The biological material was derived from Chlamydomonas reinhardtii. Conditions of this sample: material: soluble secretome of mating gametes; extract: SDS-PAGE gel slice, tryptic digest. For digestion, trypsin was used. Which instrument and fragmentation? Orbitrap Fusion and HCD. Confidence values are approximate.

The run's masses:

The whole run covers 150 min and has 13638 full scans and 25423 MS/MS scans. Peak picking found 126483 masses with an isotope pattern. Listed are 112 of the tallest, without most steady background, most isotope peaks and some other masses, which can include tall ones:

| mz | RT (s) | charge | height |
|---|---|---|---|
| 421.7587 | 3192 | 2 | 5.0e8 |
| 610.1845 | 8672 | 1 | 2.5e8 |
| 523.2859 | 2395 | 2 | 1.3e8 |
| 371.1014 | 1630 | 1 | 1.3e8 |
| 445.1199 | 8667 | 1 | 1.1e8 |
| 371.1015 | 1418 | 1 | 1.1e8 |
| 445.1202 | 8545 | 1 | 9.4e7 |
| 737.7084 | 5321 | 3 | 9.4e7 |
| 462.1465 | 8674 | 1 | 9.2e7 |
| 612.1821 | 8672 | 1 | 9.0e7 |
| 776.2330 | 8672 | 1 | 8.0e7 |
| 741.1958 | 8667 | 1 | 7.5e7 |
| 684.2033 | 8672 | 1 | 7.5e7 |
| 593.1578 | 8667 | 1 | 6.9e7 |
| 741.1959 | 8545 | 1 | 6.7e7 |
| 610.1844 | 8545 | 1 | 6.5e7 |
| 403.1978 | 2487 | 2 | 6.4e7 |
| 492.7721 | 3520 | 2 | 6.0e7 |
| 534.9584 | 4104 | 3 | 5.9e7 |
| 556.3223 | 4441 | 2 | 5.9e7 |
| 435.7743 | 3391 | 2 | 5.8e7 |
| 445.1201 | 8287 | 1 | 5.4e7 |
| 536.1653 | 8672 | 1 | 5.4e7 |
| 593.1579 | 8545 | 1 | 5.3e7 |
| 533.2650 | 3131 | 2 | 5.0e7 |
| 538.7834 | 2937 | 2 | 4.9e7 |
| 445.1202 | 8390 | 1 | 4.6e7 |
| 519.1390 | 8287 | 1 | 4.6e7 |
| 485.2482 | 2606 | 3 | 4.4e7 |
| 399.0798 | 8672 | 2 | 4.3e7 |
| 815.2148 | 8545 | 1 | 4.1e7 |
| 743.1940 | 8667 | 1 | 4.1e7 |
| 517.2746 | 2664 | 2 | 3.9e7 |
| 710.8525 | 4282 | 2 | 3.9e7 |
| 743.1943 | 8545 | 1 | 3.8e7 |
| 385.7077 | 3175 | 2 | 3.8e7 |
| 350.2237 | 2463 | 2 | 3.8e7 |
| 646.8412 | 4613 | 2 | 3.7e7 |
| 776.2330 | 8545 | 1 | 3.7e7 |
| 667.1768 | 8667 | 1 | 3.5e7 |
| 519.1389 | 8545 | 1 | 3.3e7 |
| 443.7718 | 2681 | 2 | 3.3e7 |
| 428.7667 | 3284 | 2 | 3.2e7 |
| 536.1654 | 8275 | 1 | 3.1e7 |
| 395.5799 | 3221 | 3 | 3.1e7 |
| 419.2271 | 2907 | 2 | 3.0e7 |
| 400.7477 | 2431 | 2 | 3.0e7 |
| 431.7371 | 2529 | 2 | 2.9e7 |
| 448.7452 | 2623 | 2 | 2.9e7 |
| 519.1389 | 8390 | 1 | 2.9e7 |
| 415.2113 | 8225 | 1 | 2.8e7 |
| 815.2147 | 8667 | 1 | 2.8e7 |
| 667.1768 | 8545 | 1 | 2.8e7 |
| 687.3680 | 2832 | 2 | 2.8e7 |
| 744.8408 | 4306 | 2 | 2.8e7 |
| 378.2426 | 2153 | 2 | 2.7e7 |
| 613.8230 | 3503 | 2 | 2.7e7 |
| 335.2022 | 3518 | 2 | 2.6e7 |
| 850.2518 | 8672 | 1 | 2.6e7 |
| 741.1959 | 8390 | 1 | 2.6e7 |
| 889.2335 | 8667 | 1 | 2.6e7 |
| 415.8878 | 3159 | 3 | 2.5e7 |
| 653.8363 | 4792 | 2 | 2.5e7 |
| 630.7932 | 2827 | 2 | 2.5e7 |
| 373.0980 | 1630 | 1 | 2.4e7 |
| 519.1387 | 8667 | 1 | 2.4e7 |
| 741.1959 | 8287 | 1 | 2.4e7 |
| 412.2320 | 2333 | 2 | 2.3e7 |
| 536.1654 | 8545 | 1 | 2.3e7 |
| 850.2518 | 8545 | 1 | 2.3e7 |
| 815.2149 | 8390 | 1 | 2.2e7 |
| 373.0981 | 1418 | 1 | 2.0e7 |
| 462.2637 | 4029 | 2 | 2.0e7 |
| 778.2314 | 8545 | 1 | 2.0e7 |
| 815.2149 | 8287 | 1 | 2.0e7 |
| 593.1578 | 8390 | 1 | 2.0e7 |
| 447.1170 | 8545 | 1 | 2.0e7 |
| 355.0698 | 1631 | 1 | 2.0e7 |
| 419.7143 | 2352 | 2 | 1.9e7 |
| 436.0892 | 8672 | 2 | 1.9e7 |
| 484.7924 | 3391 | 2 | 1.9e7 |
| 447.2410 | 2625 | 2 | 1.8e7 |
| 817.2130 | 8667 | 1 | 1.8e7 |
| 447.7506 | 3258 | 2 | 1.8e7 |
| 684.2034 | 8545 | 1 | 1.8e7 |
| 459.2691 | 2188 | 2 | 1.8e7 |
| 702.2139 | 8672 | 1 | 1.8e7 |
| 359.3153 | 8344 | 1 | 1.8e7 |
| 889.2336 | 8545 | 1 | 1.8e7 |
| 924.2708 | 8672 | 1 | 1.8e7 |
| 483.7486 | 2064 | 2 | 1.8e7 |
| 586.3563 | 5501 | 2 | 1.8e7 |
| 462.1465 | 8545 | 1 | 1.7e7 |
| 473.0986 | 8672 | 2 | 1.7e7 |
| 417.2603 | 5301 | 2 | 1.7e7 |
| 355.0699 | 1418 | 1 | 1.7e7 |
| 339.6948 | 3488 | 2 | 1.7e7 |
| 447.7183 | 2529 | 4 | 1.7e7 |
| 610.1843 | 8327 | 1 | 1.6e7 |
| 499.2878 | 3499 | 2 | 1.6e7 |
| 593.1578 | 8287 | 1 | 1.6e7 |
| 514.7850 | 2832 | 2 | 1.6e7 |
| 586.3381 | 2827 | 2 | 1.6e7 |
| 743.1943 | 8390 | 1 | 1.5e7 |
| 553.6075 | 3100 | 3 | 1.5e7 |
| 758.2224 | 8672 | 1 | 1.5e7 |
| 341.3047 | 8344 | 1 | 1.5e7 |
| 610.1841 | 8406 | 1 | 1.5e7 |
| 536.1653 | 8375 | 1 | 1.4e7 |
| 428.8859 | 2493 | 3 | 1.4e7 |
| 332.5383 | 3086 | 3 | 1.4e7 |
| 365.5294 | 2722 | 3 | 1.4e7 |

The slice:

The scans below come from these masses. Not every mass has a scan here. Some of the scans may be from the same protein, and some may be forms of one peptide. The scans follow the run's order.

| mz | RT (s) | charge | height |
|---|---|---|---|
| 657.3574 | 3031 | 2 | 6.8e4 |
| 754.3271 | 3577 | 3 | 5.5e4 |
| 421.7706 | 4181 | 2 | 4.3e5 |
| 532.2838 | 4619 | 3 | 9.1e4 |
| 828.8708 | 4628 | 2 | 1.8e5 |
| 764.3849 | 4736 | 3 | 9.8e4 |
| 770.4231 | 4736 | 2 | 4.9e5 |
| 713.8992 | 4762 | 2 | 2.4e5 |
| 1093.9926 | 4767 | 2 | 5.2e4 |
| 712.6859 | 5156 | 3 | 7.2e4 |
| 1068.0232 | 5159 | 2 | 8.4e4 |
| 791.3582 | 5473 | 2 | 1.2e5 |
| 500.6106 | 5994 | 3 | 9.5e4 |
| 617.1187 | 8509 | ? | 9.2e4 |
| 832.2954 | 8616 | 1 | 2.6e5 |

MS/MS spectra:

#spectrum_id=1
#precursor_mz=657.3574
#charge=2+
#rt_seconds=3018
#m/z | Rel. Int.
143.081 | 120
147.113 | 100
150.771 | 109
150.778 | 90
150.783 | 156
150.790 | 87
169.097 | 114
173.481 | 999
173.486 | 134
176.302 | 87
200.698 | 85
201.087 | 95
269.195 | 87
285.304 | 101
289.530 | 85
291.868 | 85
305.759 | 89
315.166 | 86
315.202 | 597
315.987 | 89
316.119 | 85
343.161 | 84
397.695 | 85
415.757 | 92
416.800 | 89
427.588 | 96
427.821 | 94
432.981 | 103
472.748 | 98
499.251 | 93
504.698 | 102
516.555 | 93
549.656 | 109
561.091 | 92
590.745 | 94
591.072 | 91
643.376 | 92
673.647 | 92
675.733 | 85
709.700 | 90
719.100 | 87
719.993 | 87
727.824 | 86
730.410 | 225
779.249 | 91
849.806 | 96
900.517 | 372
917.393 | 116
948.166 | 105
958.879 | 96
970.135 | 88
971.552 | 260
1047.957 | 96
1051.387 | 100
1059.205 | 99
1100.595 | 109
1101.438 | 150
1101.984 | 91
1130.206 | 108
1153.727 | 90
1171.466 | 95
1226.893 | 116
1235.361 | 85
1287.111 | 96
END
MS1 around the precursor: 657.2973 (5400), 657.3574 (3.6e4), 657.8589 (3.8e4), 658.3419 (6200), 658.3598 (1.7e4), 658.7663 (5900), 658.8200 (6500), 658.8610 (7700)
Fragment annotation: b2 143.081; y1 147.113; a4 315.166; y3 315.202; b4 343.161; y7 643.376; y8 730.410; y10 900.517; y11 971.552; y12 1100.595
Shortlist:
- AAAEAGLSTGGIPAK	0.99

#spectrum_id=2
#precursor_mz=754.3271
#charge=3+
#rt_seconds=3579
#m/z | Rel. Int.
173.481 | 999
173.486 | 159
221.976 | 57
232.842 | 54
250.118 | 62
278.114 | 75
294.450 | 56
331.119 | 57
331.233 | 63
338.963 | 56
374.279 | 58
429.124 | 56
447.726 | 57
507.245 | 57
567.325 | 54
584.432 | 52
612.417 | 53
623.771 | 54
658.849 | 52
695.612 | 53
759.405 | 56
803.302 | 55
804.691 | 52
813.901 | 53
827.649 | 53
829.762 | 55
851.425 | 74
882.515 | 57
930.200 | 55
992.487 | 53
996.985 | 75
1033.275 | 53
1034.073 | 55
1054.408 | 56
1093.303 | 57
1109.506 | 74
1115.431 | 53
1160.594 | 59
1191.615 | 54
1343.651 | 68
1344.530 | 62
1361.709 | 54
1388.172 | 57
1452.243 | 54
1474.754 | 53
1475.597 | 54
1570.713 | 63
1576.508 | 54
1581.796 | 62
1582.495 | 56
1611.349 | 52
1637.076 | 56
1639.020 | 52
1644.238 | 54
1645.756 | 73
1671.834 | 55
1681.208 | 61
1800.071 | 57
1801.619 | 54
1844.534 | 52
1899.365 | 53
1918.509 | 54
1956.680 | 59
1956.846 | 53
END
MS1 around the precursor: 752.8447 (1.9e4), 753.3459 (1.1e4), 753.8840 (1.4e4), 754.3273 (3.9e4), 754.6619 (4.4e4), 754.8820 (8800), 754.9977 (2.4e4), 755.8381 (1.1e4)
Fragment annotation: a2 250.118; b2 278.114; y3 331.233; y8 851.425; y10 1109.506
Shortlist:
- NYAGM(+15.99)VQEDQEEGNDAYALK	0.60
- something unlisted	0.40

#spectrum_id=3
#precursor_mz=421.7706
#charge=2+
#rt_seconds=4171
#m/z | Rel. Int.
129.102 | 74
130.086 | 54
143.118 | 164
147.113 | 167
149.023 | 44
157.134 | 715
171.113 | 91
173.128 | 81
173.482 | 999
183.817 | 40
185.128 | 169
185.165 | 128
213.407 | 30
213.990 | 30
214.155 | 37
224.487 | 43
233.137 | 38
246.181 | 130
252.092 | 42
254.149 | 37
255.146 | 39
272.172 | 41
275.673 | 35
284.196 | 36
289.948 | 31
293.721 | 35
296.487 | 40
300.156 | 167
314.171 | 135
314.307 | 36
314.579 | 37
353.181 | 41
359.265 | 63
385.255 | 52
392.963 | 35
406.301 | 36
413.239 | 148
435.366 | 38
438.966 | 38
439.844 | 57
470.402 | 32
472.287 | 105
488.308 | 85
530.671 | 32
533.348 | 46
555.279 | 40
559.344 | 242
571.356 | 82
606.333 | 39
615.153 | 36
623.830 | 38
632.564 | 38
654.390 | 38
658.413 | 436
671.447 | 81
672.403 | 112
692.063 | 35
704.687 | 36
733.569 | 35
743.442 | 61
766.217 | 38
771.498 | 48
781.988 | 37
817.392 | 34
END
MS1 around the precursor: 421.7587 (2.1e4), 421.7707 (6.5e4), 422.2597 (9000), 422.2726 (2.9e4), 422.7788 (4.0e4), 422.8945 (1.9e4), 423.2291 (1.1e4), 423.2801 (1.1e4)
Fragment annotation: y1-H2O 129.102; y1-NH3 130.086; y1 147.113; a2 157.134; b2 185.128; y2 246.181; b3 284.196; internal VAE 300.156; internal AEL 314.171; y3 359.265; internal LVAE 413.239; y4 488.308; y5 559.344; y6 658.413; y7 771.498
Shortlist:
- ALVAELVK	0.99

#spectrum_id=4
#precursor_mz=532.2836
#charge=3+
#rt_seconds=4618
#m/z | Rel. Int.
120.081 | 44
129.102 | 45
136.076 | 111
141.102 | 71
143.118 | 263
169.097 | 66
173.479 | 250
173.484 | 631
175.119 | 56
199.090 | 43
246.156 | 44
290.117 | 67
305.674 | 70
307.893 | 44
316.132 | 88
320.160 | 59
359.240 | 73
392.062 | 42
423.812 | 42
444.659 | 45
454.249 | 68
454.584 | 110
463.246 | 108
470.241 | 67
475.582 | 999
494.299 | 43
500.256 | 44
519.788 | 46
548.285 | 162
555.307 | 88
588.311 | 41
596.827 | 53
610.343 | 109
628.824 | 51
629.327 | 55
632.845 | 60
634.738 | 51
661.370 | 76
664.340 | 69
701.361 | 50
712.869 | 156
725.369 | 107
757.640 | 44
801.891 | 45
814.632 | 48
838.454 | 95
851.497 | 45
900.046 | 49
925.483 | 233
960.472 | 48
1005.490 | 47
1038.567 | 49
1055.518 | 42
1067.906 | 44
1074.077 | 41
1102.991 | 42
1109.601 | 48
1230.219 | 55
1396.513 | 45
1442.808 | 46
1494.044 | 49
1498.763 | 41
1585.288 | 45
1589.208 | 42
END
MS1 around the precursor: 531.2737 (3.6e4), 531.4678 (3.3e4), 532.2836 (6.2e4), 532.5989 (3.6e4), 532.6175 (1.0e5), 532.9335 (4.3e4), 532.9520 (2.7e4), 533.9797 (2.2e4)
Fragment annotation: a2 143.118; y1 175.119; y2 246.156; internal AM(+15.99)A 290.117; y5^2 305.674; internal PAM(+15.99) 316.132; y3 359.240; y8^2 463.246; y13^3 475.582; internal PAM(+15.99)AL 500.256; y9^2 519.788; y10^2 555.307; y11-CH4SO^2 596.827; y5 610.343; y11^2 628.824; y11^2 iso1 629.327; y12^2 664.340; y13^2 712.869; y6 725.369; y7 838.454; y8 925.483; y9 1038.567; y10 1109.601
Shortlist:
- GIPAM(+15.99)ALSLDNHLAR	0.99

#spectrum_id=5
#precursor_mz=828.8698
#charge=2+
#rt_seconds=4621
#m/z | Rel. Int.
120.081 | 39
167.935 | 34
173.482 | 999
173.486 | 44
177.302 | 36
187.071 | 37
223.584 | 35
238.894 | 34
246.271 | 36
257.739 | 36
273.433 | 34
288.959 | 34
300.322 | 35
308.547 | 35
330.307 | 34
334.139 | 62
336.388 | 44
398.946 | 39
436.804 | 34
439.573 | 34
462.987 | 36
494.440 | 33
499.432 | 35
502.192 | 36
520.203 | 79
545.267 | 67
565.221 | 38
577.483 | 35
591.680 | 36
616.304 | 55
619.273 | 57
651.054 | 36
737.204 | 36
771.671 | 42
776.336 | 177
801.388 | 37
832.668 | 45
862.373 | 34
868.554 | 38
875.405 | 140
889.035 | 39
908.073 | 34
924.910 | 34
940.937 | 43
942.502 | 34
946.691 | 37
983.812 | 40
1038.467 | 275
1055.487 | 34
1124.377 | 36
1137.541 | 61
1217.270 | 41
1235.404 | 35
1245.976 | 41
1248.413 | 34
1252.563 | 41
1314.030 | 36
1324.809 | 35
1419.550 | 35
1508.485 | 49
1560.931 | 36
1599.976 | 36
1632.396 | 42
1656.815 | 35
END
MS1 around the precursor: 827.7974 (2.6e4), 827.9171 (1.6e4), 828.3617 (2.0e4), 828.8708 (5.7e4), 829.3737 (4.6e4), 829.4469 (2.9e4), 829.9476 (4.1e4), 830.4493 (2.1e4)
Fragment annotation: imm F 120.081; b2 187.071; b3 334.139; b5-H2O 502.192; b5 520.203; y5 545.267; y6 616.304; b6 619.273; y7 776.336; y8 875.405; y9 1038.467; y10 1137.541; y11 1252.563
Shortlist:
- ADFADVYVC(+57.02)APSGER	0.99

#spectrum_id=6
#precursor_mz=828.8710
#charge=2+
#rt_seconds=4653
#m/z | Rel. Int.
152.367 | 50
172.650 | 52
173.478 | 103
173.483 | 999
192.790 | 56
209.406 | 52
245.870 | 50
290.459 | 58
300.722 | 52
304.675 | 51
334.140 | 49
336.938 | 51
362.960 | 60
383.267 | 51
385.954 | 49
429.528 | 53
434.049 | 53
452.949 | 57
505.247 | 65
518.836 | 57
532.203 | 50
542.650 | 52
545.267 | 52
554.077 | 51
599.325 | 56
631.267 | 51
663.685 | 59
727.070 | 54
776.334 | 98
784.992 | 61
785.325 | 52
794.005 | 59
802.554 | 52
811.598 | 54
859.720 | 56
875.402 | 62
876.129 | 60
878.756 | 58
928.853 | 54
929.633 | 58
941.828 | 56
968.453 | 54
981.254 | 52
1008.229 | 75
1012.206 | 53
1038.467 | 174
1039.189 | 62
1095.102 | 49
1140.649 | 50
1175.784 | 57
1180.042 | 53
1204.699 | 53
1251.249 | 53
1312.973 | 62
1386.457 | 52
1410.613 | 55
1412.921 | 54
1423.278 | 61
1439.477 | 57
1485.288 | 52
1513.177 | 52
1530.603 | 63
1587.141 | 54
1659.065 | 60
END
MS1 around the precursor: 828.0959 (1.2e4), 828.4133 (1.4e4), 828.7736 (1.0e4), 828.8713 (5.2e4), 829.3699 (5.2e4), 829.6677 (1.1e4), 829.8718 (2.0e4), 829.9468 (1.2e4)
Same precursor as scan 5. Shared peaks include scan 5's b3, y5, y7, y8 and y9.
Fragment annotation: b3 334.140; y5 545.267; y7 776.334; y8 875.402; y9 1038.467
Shortlist:
- ADFADVYVC(+57.02)APSGER	0.90

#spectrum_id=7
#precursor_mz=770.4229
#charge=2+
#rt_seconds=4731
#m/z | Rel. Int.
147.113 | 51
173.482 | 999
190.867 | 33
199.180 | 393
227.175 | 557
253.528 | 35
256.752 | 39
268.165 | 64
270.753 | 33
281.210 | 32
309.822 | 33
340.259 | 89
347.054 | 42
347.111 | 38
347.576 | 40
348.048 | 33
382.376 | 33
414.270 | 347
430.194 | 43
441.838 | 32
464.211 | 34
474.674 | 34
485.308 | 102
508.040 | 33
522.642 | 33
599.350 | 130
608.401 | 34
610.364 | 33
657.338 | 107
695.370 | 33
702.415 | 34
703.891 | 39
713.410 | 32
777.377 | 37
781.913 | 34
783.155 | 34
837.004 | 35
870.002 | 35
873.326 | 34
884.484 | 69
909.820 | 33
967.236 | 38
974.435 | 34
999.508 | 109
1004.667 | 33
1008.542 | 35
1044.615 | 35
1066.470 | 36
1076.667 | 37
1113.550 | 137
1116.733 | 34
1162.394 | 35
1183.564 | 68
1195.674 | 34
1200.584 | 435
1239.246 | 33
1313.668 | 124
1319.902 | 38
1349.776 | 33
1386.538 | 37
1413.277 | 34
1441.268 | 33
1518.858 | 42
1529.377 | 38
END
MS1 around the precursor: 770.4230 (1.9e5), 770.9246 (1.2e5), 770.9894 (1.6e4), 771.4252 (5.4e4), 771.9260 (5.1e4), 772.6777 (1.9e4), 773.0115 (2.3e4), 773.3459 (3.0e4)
Fragment annotation: y1 147.113; a2 199.180; b2 227.175; internal PGI 268.165; b3 340.259; y4 414.270; internal ISND 430.194; y5 485.308; y6 599.350; y13^2 657.338; y9 884.484; y10 999.508; y11 1113.550; y12-NH3 1183.564; y12 1200.584; y13 1313.668
Shortlist:
- ILISNDDGINAPGIK	0.99

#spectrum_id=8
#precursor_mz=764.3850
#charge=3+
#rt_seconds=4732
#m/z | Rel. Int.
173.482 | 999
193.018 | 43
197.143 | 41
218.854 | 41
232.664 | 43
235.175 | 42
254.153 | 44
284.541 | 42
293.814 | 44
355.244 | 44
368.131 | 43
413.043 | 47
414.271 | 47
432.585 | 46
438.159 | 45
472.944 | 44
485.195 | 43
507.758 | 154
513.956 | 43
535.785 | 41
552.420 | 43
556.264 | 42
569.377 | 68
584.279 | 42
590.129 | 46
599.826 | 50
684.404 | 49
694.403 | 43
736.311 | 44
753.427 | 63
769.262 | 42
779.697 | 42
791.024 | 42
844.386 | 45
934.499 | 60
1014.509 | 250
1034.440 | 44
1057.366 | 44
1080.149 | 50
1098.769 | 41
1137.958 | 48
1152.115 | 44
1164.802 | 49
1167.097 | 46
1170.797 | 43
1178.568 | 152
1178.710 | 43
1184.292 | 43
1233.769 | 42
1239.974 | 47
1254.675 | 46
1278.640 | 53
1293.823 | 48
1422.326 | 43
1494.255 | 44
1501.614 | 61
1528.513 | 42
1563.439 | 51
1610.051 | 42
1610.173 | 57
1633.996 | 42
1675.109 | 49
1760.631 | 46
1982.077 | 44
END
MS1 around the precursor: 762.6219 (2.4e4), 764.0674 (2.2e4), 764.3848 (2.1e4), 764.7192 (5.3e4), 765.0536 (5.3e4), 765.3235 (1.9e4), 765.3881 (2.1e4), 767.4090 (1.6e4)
Fragment annotation: b3 355.244; y9^2 507.758; b5 569.377; b6 684.404; b7-H2O 753.427; b8 934.499; y9 1014.509; b10 1178.568
Shortlist:
- RVVTIDSYEDVPENDEVALK	0.90

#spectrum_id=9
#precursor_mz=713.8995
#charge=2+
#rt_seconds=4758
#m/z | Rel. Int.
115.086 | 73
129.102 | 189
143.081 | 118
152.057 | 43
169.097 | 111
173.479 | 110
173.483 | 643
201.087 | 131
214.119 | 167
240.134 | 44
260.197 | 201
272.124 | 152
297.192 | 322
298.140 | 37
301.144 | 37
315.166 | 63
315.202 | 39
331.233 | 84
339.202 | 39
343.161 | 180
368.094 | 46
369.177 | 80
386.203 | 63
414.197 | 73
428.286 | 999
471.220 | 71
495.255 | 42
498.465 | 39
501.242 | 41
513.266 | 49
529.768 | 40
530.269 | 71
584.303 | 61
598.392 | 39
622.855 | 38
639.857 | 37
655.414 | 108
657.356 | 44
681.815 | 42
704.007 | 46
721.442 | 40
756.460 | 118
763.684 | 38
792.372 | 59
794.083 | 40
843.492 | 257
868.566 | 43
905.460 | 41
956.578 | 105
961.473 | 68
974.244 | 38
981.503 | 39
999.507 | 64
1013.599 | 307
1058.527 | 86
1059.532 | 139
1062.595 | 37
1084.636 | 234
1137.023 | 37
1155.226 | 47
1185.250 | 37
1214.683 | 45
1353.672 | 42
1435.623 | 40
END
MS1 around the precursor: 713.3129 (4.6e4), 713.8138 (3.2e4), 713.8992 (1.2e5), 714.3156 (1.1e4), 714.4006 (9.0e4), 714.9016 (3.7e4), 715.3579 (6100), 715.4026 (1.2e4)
Compared with scan 1, the neutral mass is about 113.08 Da heavier. Shared peaks include that scan's b2 and b4. Moved by the same mass: that scan's y1 to 260.197 (y2 here), y3 to 428.286 (y4 here), y7 to 756.460 (y8 here), y8 to 843.492 (y9 here), y10 to 1013.599 (y11 here).
Fragment annotation: a2 115.086; b2 143.081; internal PA 169.097; internal AE 201.087; b3 214.119; y2 260.197; internal AAE 272.124; internal PAK 297.192; a4 315.166; y3 331.233; internal GIPA 339.202; b4 343.161; a5 386.203; b5 414.197; y4 428.286; b6 471.220; b7 584.303; y6 598.392; y7 655.414; y8 756.460; y9 843.492; y10 956.578; b12-H2O 981.503; b12 999.507; y11 1013.599; y12 1084.636
Shortlist:
- AAAEAGLSTGGIPAKL	0.99

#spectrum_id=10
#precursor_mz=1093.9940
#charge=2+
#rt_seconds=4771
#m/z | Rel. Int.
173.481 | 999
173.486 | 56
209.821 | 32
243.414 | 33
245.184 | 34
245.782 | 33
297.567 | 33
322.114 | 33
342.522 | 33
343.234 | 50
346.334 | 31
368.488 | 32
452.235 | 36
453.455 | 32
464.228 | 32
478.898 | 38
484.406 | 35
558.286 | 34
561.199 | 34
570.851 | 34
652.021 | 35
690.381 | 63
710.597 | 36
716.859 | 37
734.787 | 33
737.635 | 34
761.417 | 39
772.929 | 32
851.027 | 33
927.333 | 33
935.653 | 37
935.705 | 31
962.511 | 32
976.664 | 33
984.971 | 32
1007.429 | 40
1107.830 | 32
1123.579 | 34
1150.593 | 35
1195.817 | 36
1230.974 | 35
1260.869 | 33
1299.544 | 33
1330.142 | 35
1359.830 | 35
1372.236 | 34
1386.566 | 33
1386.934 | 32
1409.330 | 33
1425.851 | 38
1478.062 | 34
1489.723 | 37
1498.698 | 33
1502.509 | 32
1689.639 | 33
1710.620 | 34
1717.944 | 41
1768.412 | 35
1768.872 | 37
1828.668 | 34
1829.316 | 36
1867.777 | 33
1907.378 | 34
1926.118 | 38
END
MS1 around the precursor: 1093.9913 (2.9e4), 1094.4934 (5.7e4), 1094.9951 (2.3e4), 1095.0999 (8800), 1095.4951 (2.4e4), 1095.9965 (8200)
Fragment annotation: y3 343.234; b6-H2O 561.199; y6 690.381; y7 761.417
Shortlist:
- M(+15.99)GSTDAEGLC(+57.02)GIAM(+15.99)APSYPVK	0.60
- something unlisted	0.40

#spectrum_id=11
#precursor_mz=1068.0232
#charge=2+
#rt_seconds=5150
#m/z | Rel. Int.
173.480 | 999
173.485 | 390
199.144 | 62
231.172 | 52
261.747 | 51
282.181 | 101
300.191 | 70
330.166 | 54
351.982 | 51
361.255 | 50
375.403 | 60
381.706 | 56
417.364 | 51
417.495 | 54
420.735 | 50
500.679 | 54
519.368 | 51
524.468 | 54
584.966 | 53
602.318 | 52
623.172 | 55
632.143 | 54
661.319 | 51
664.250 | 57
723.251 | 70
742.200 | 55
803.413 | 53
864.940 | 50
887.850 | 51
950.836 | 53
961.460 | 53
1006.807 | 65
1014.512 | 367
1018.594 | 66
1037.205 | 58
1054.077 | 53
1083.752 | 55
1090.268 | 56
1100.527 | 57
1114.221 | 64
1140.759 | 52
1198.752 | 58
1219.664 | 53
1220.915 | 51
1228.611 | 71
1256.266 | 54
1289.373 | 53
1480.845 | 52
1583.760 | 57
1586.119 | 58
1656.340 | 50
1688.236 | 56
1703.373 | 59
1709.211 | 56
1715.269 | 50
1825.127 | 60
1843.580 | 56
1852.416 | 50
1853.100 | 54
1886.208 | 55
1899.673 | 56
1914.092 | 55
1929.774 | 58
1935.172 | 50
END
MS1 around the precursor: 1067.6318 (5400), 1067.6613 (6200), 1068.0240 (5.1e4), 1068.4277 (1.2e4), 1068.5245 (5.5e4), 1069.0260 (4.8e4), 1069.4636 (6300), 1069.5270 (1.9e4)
Fragment annotation: b2 199.144; b3-H2O 282.181; b3 300.191; y9 1014.512; y11 1228.611
Shortlist:
- VVTIDSYEDVPENDEVALK	0.60
- something unlisted	0.40

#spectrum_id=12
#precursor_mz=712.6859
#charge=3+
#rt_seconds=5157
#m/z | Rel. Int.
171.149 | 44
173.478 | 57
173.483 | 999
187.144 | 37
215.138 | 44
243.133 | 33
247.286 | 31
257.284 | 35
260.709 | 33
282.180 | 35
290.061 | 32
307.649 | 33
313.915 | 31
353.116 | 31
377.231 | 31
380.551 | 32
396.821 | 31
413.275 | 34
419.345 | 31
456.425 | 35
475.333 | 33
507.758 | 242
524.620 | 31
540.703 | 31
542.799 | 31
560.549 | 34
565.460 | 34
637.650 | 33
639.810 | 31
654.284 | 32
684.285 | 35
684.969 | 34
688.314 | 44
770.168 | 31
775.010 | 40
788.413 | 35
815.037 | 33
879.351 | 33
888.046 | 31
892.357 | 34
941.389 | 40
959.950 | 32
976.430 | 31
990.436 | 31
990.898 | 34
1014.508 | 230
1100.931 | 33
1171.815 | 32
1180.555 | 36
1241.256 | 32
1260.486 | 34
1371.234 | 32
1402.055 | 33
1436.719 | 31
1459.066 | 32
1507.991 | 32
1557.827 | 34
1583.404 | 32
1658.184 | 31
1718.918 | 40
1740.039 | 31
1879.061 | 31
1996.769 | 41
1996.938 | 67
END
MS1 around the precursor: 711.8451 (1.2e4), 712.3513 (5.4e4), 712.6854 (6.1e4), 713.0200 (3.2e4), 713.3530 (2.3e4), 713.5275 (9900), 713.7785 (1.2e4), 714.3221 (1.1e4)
Fragment annotation: a2 171.149; b3-H2O 282.180; b4 413.275; y9^2 507.758; y7 788.413; y17-H2O^2 959.950; y9 1014.508
Shortlist:
- VVTIDSYEDVPENDEVALK at M+1	0.60
- something unlisted	0.40

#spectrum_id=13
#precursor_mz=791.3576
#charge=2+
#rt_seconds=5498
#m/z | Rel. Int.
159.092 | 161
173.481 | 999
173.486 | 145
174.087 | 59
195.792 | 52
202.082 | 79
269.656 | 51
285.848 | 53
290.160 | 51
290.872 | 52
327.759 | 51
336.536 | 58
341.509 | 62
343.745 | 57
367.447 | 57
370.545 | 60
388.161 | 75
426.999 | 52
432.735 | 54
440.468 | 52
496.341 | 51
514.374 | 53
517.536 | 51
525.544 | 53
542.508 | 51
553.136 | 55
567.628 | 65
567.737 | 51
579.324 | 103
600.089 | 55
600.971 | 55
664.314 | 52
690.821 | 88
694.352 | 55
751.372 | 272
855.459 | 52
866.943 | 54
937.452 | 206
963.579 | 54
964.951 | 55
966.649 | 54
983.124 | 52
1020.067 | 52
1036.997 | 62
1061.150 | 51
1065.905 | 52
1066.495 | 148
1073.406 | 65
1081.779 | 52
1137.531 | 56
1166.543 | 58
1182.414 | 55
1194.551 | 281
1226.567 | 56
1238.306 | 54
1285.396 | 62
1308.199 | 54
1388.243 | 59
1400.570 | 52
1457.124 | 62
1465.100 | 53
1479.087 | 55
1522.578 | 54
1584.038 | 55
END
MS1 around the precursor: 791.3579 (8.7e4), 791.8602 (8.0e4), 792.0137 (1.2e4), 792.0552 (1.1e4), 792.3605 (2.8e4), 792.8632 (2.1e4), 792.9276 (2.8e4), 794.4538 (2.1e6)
Fragment annotation: imm W 159.092; a2 174.087; b2 202.082; b3 388.161; y5 579.324; y12^2 690.821; y6 694.352; y7 751.372; y8 937.452; y9 1066.495; y10 1137.531; y11 1194.551
Shortlist:
- NSWGAEWGDAGYIR	0.99

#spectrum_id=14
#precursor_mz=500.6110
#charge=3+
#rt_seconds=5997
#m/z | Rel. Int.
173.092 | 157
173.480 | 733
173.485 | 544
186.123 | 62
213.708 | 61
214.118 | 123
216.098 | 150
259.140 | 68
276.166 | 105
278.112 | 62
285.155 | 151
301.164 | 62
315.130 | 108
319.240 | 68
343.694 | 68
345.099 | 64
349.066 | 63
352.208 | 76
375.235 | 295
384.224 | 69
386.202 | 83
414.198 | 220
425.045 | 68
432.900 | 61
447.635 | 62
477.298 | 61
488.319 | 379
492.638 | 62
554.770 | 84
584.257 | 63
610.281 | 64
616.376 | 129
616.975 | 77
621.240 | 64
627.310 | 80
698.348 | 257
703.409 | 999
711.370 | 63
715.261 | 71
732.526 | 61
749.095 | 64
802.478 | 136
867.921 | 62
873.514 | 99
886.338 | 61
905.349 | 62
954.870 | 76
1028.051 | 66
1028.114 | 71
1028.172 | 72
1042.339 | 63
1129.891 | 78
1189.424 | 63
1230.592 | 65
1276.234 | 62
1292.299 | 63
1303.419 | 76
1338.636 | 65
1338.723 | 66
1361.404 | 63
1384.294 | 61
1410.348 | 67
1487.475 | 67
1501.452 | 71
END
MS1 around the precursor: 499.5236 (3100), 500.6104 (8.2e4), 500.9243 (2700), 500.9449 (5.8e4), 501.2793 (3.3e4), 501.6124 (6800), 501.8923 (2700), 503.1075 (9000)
Fragment annotation: a2 173.092; internal NV-CO 186.123; internal NV 214.118; internal SQ 216.098; y2-NH3 259.140; y2 276.166; internal VNA 285.155; b3 315.130; y6-NH3^2 343.694; y6^2 352.208; y3 375.235; internal VVNA 384.224; a4 386.202; b4 414.198; y4 488.319; b6-NH3 610.281; y5 616.376; b6 627.310; b7 698.348; y6 703.409; y7 802.478; y8 873.514
Shortlist:
- AENVVNAVSQIVTR	0.99

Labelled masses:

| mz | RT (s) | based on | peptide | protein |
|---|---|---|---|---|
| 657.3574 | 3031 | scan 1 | AAAEAGLSTGGIPAK | Survival protein SurE-like phosphatase/nucleotidase domain-containing protein (A8IGE2) |
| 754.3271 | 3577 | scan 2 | NYAGM(+15.99)VQEDQEEGNDAYALK (uncertain) | Survival protein SurE-like phosphatase/nucleotidase domain-containing protein (A8IGE2), if the peptide is right |
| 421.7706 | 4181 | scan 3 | ALVAELVK | Survival protein SurE-like phosphatase/nucleotidase domain-containing protein (A8IGE2) |
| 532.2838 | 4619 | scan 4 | GIPAM(+15.99)ALSLDNHLAR | Survival protein SurE-like phosphatase/nucleotidase domain-containing protein (A8IGE2) |
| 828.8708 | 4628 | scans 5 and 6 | ADFADVYVC(+57.02)APSGER | Survival protein SurE-like phosphatase/nucleotidase domain-containing protein (A8IGE2) |
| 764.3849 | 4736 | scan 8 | RVVTIDSYEDVPENDEVALK | Uncharacterized protein (A0A2K3DFE4) |
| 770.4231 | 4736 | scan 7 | ILISNDDGINAPGIK | Survival protein SurE-like phosphatase/nucleotidase domain-containing protein (A8IGE2) |
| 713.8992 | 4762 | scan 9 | AAAEAGLSTGGIPAKL | Survival protein SurE-like phosphatase/nucleotidase domain-containing protein (A8IGE2) |
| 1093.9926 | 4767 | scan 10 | M(+15.99)GSTDAEGLC(+57.02)GIAM(+15.99)APSYPVK (uncertain) | Uncharacterized protein (A0A2K3DFE4), if the peptide is right |
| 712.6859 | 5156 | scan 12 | VVTIDSYEDVPENDEVALK at M+1 (uncertain) | Uncharacterized protein (A0A2K3DFE4), if the peptide is right |
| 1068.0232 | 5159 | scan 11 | VVTIDSYEDVPENDEVALK (uncertain) | Uncharacterized protein (A0A2K3DFE4), if the peptide is right |
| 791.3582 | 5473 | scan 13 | NSWGAEWGDAGYIR | Uncharacterized protein (A0A2K3DFE4) |
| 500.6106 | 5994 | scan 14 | AENVVNAVSQIVTR | Survival protein SurE-like phosphatase/nucleotidase domain-containing protein (A8IGE2) |
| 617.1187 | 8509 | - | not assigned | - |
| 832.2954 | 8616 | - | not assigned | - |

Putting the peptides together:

- Scans 1, 3, 4, 5, 6, 7, 9 and 14: 7 peptides of Survival protein SurE-like phosphatase/nucleotidase domain-containing protein (CHLRE_10g436500v5, A8IGE2). These scans cover residues 6-43, 129-143 and 282-311 of its 311 residues. Scan 2 may belong here too.
- Scans 8 and 13: 2 peptides of Uncharacterized protein (CHLRE_09g407700v5, A0A2K3DFE4). These scans cover residues 238-257 and 318-331 of its 501 residues. Scans 10, 11 and 12 may belong here too.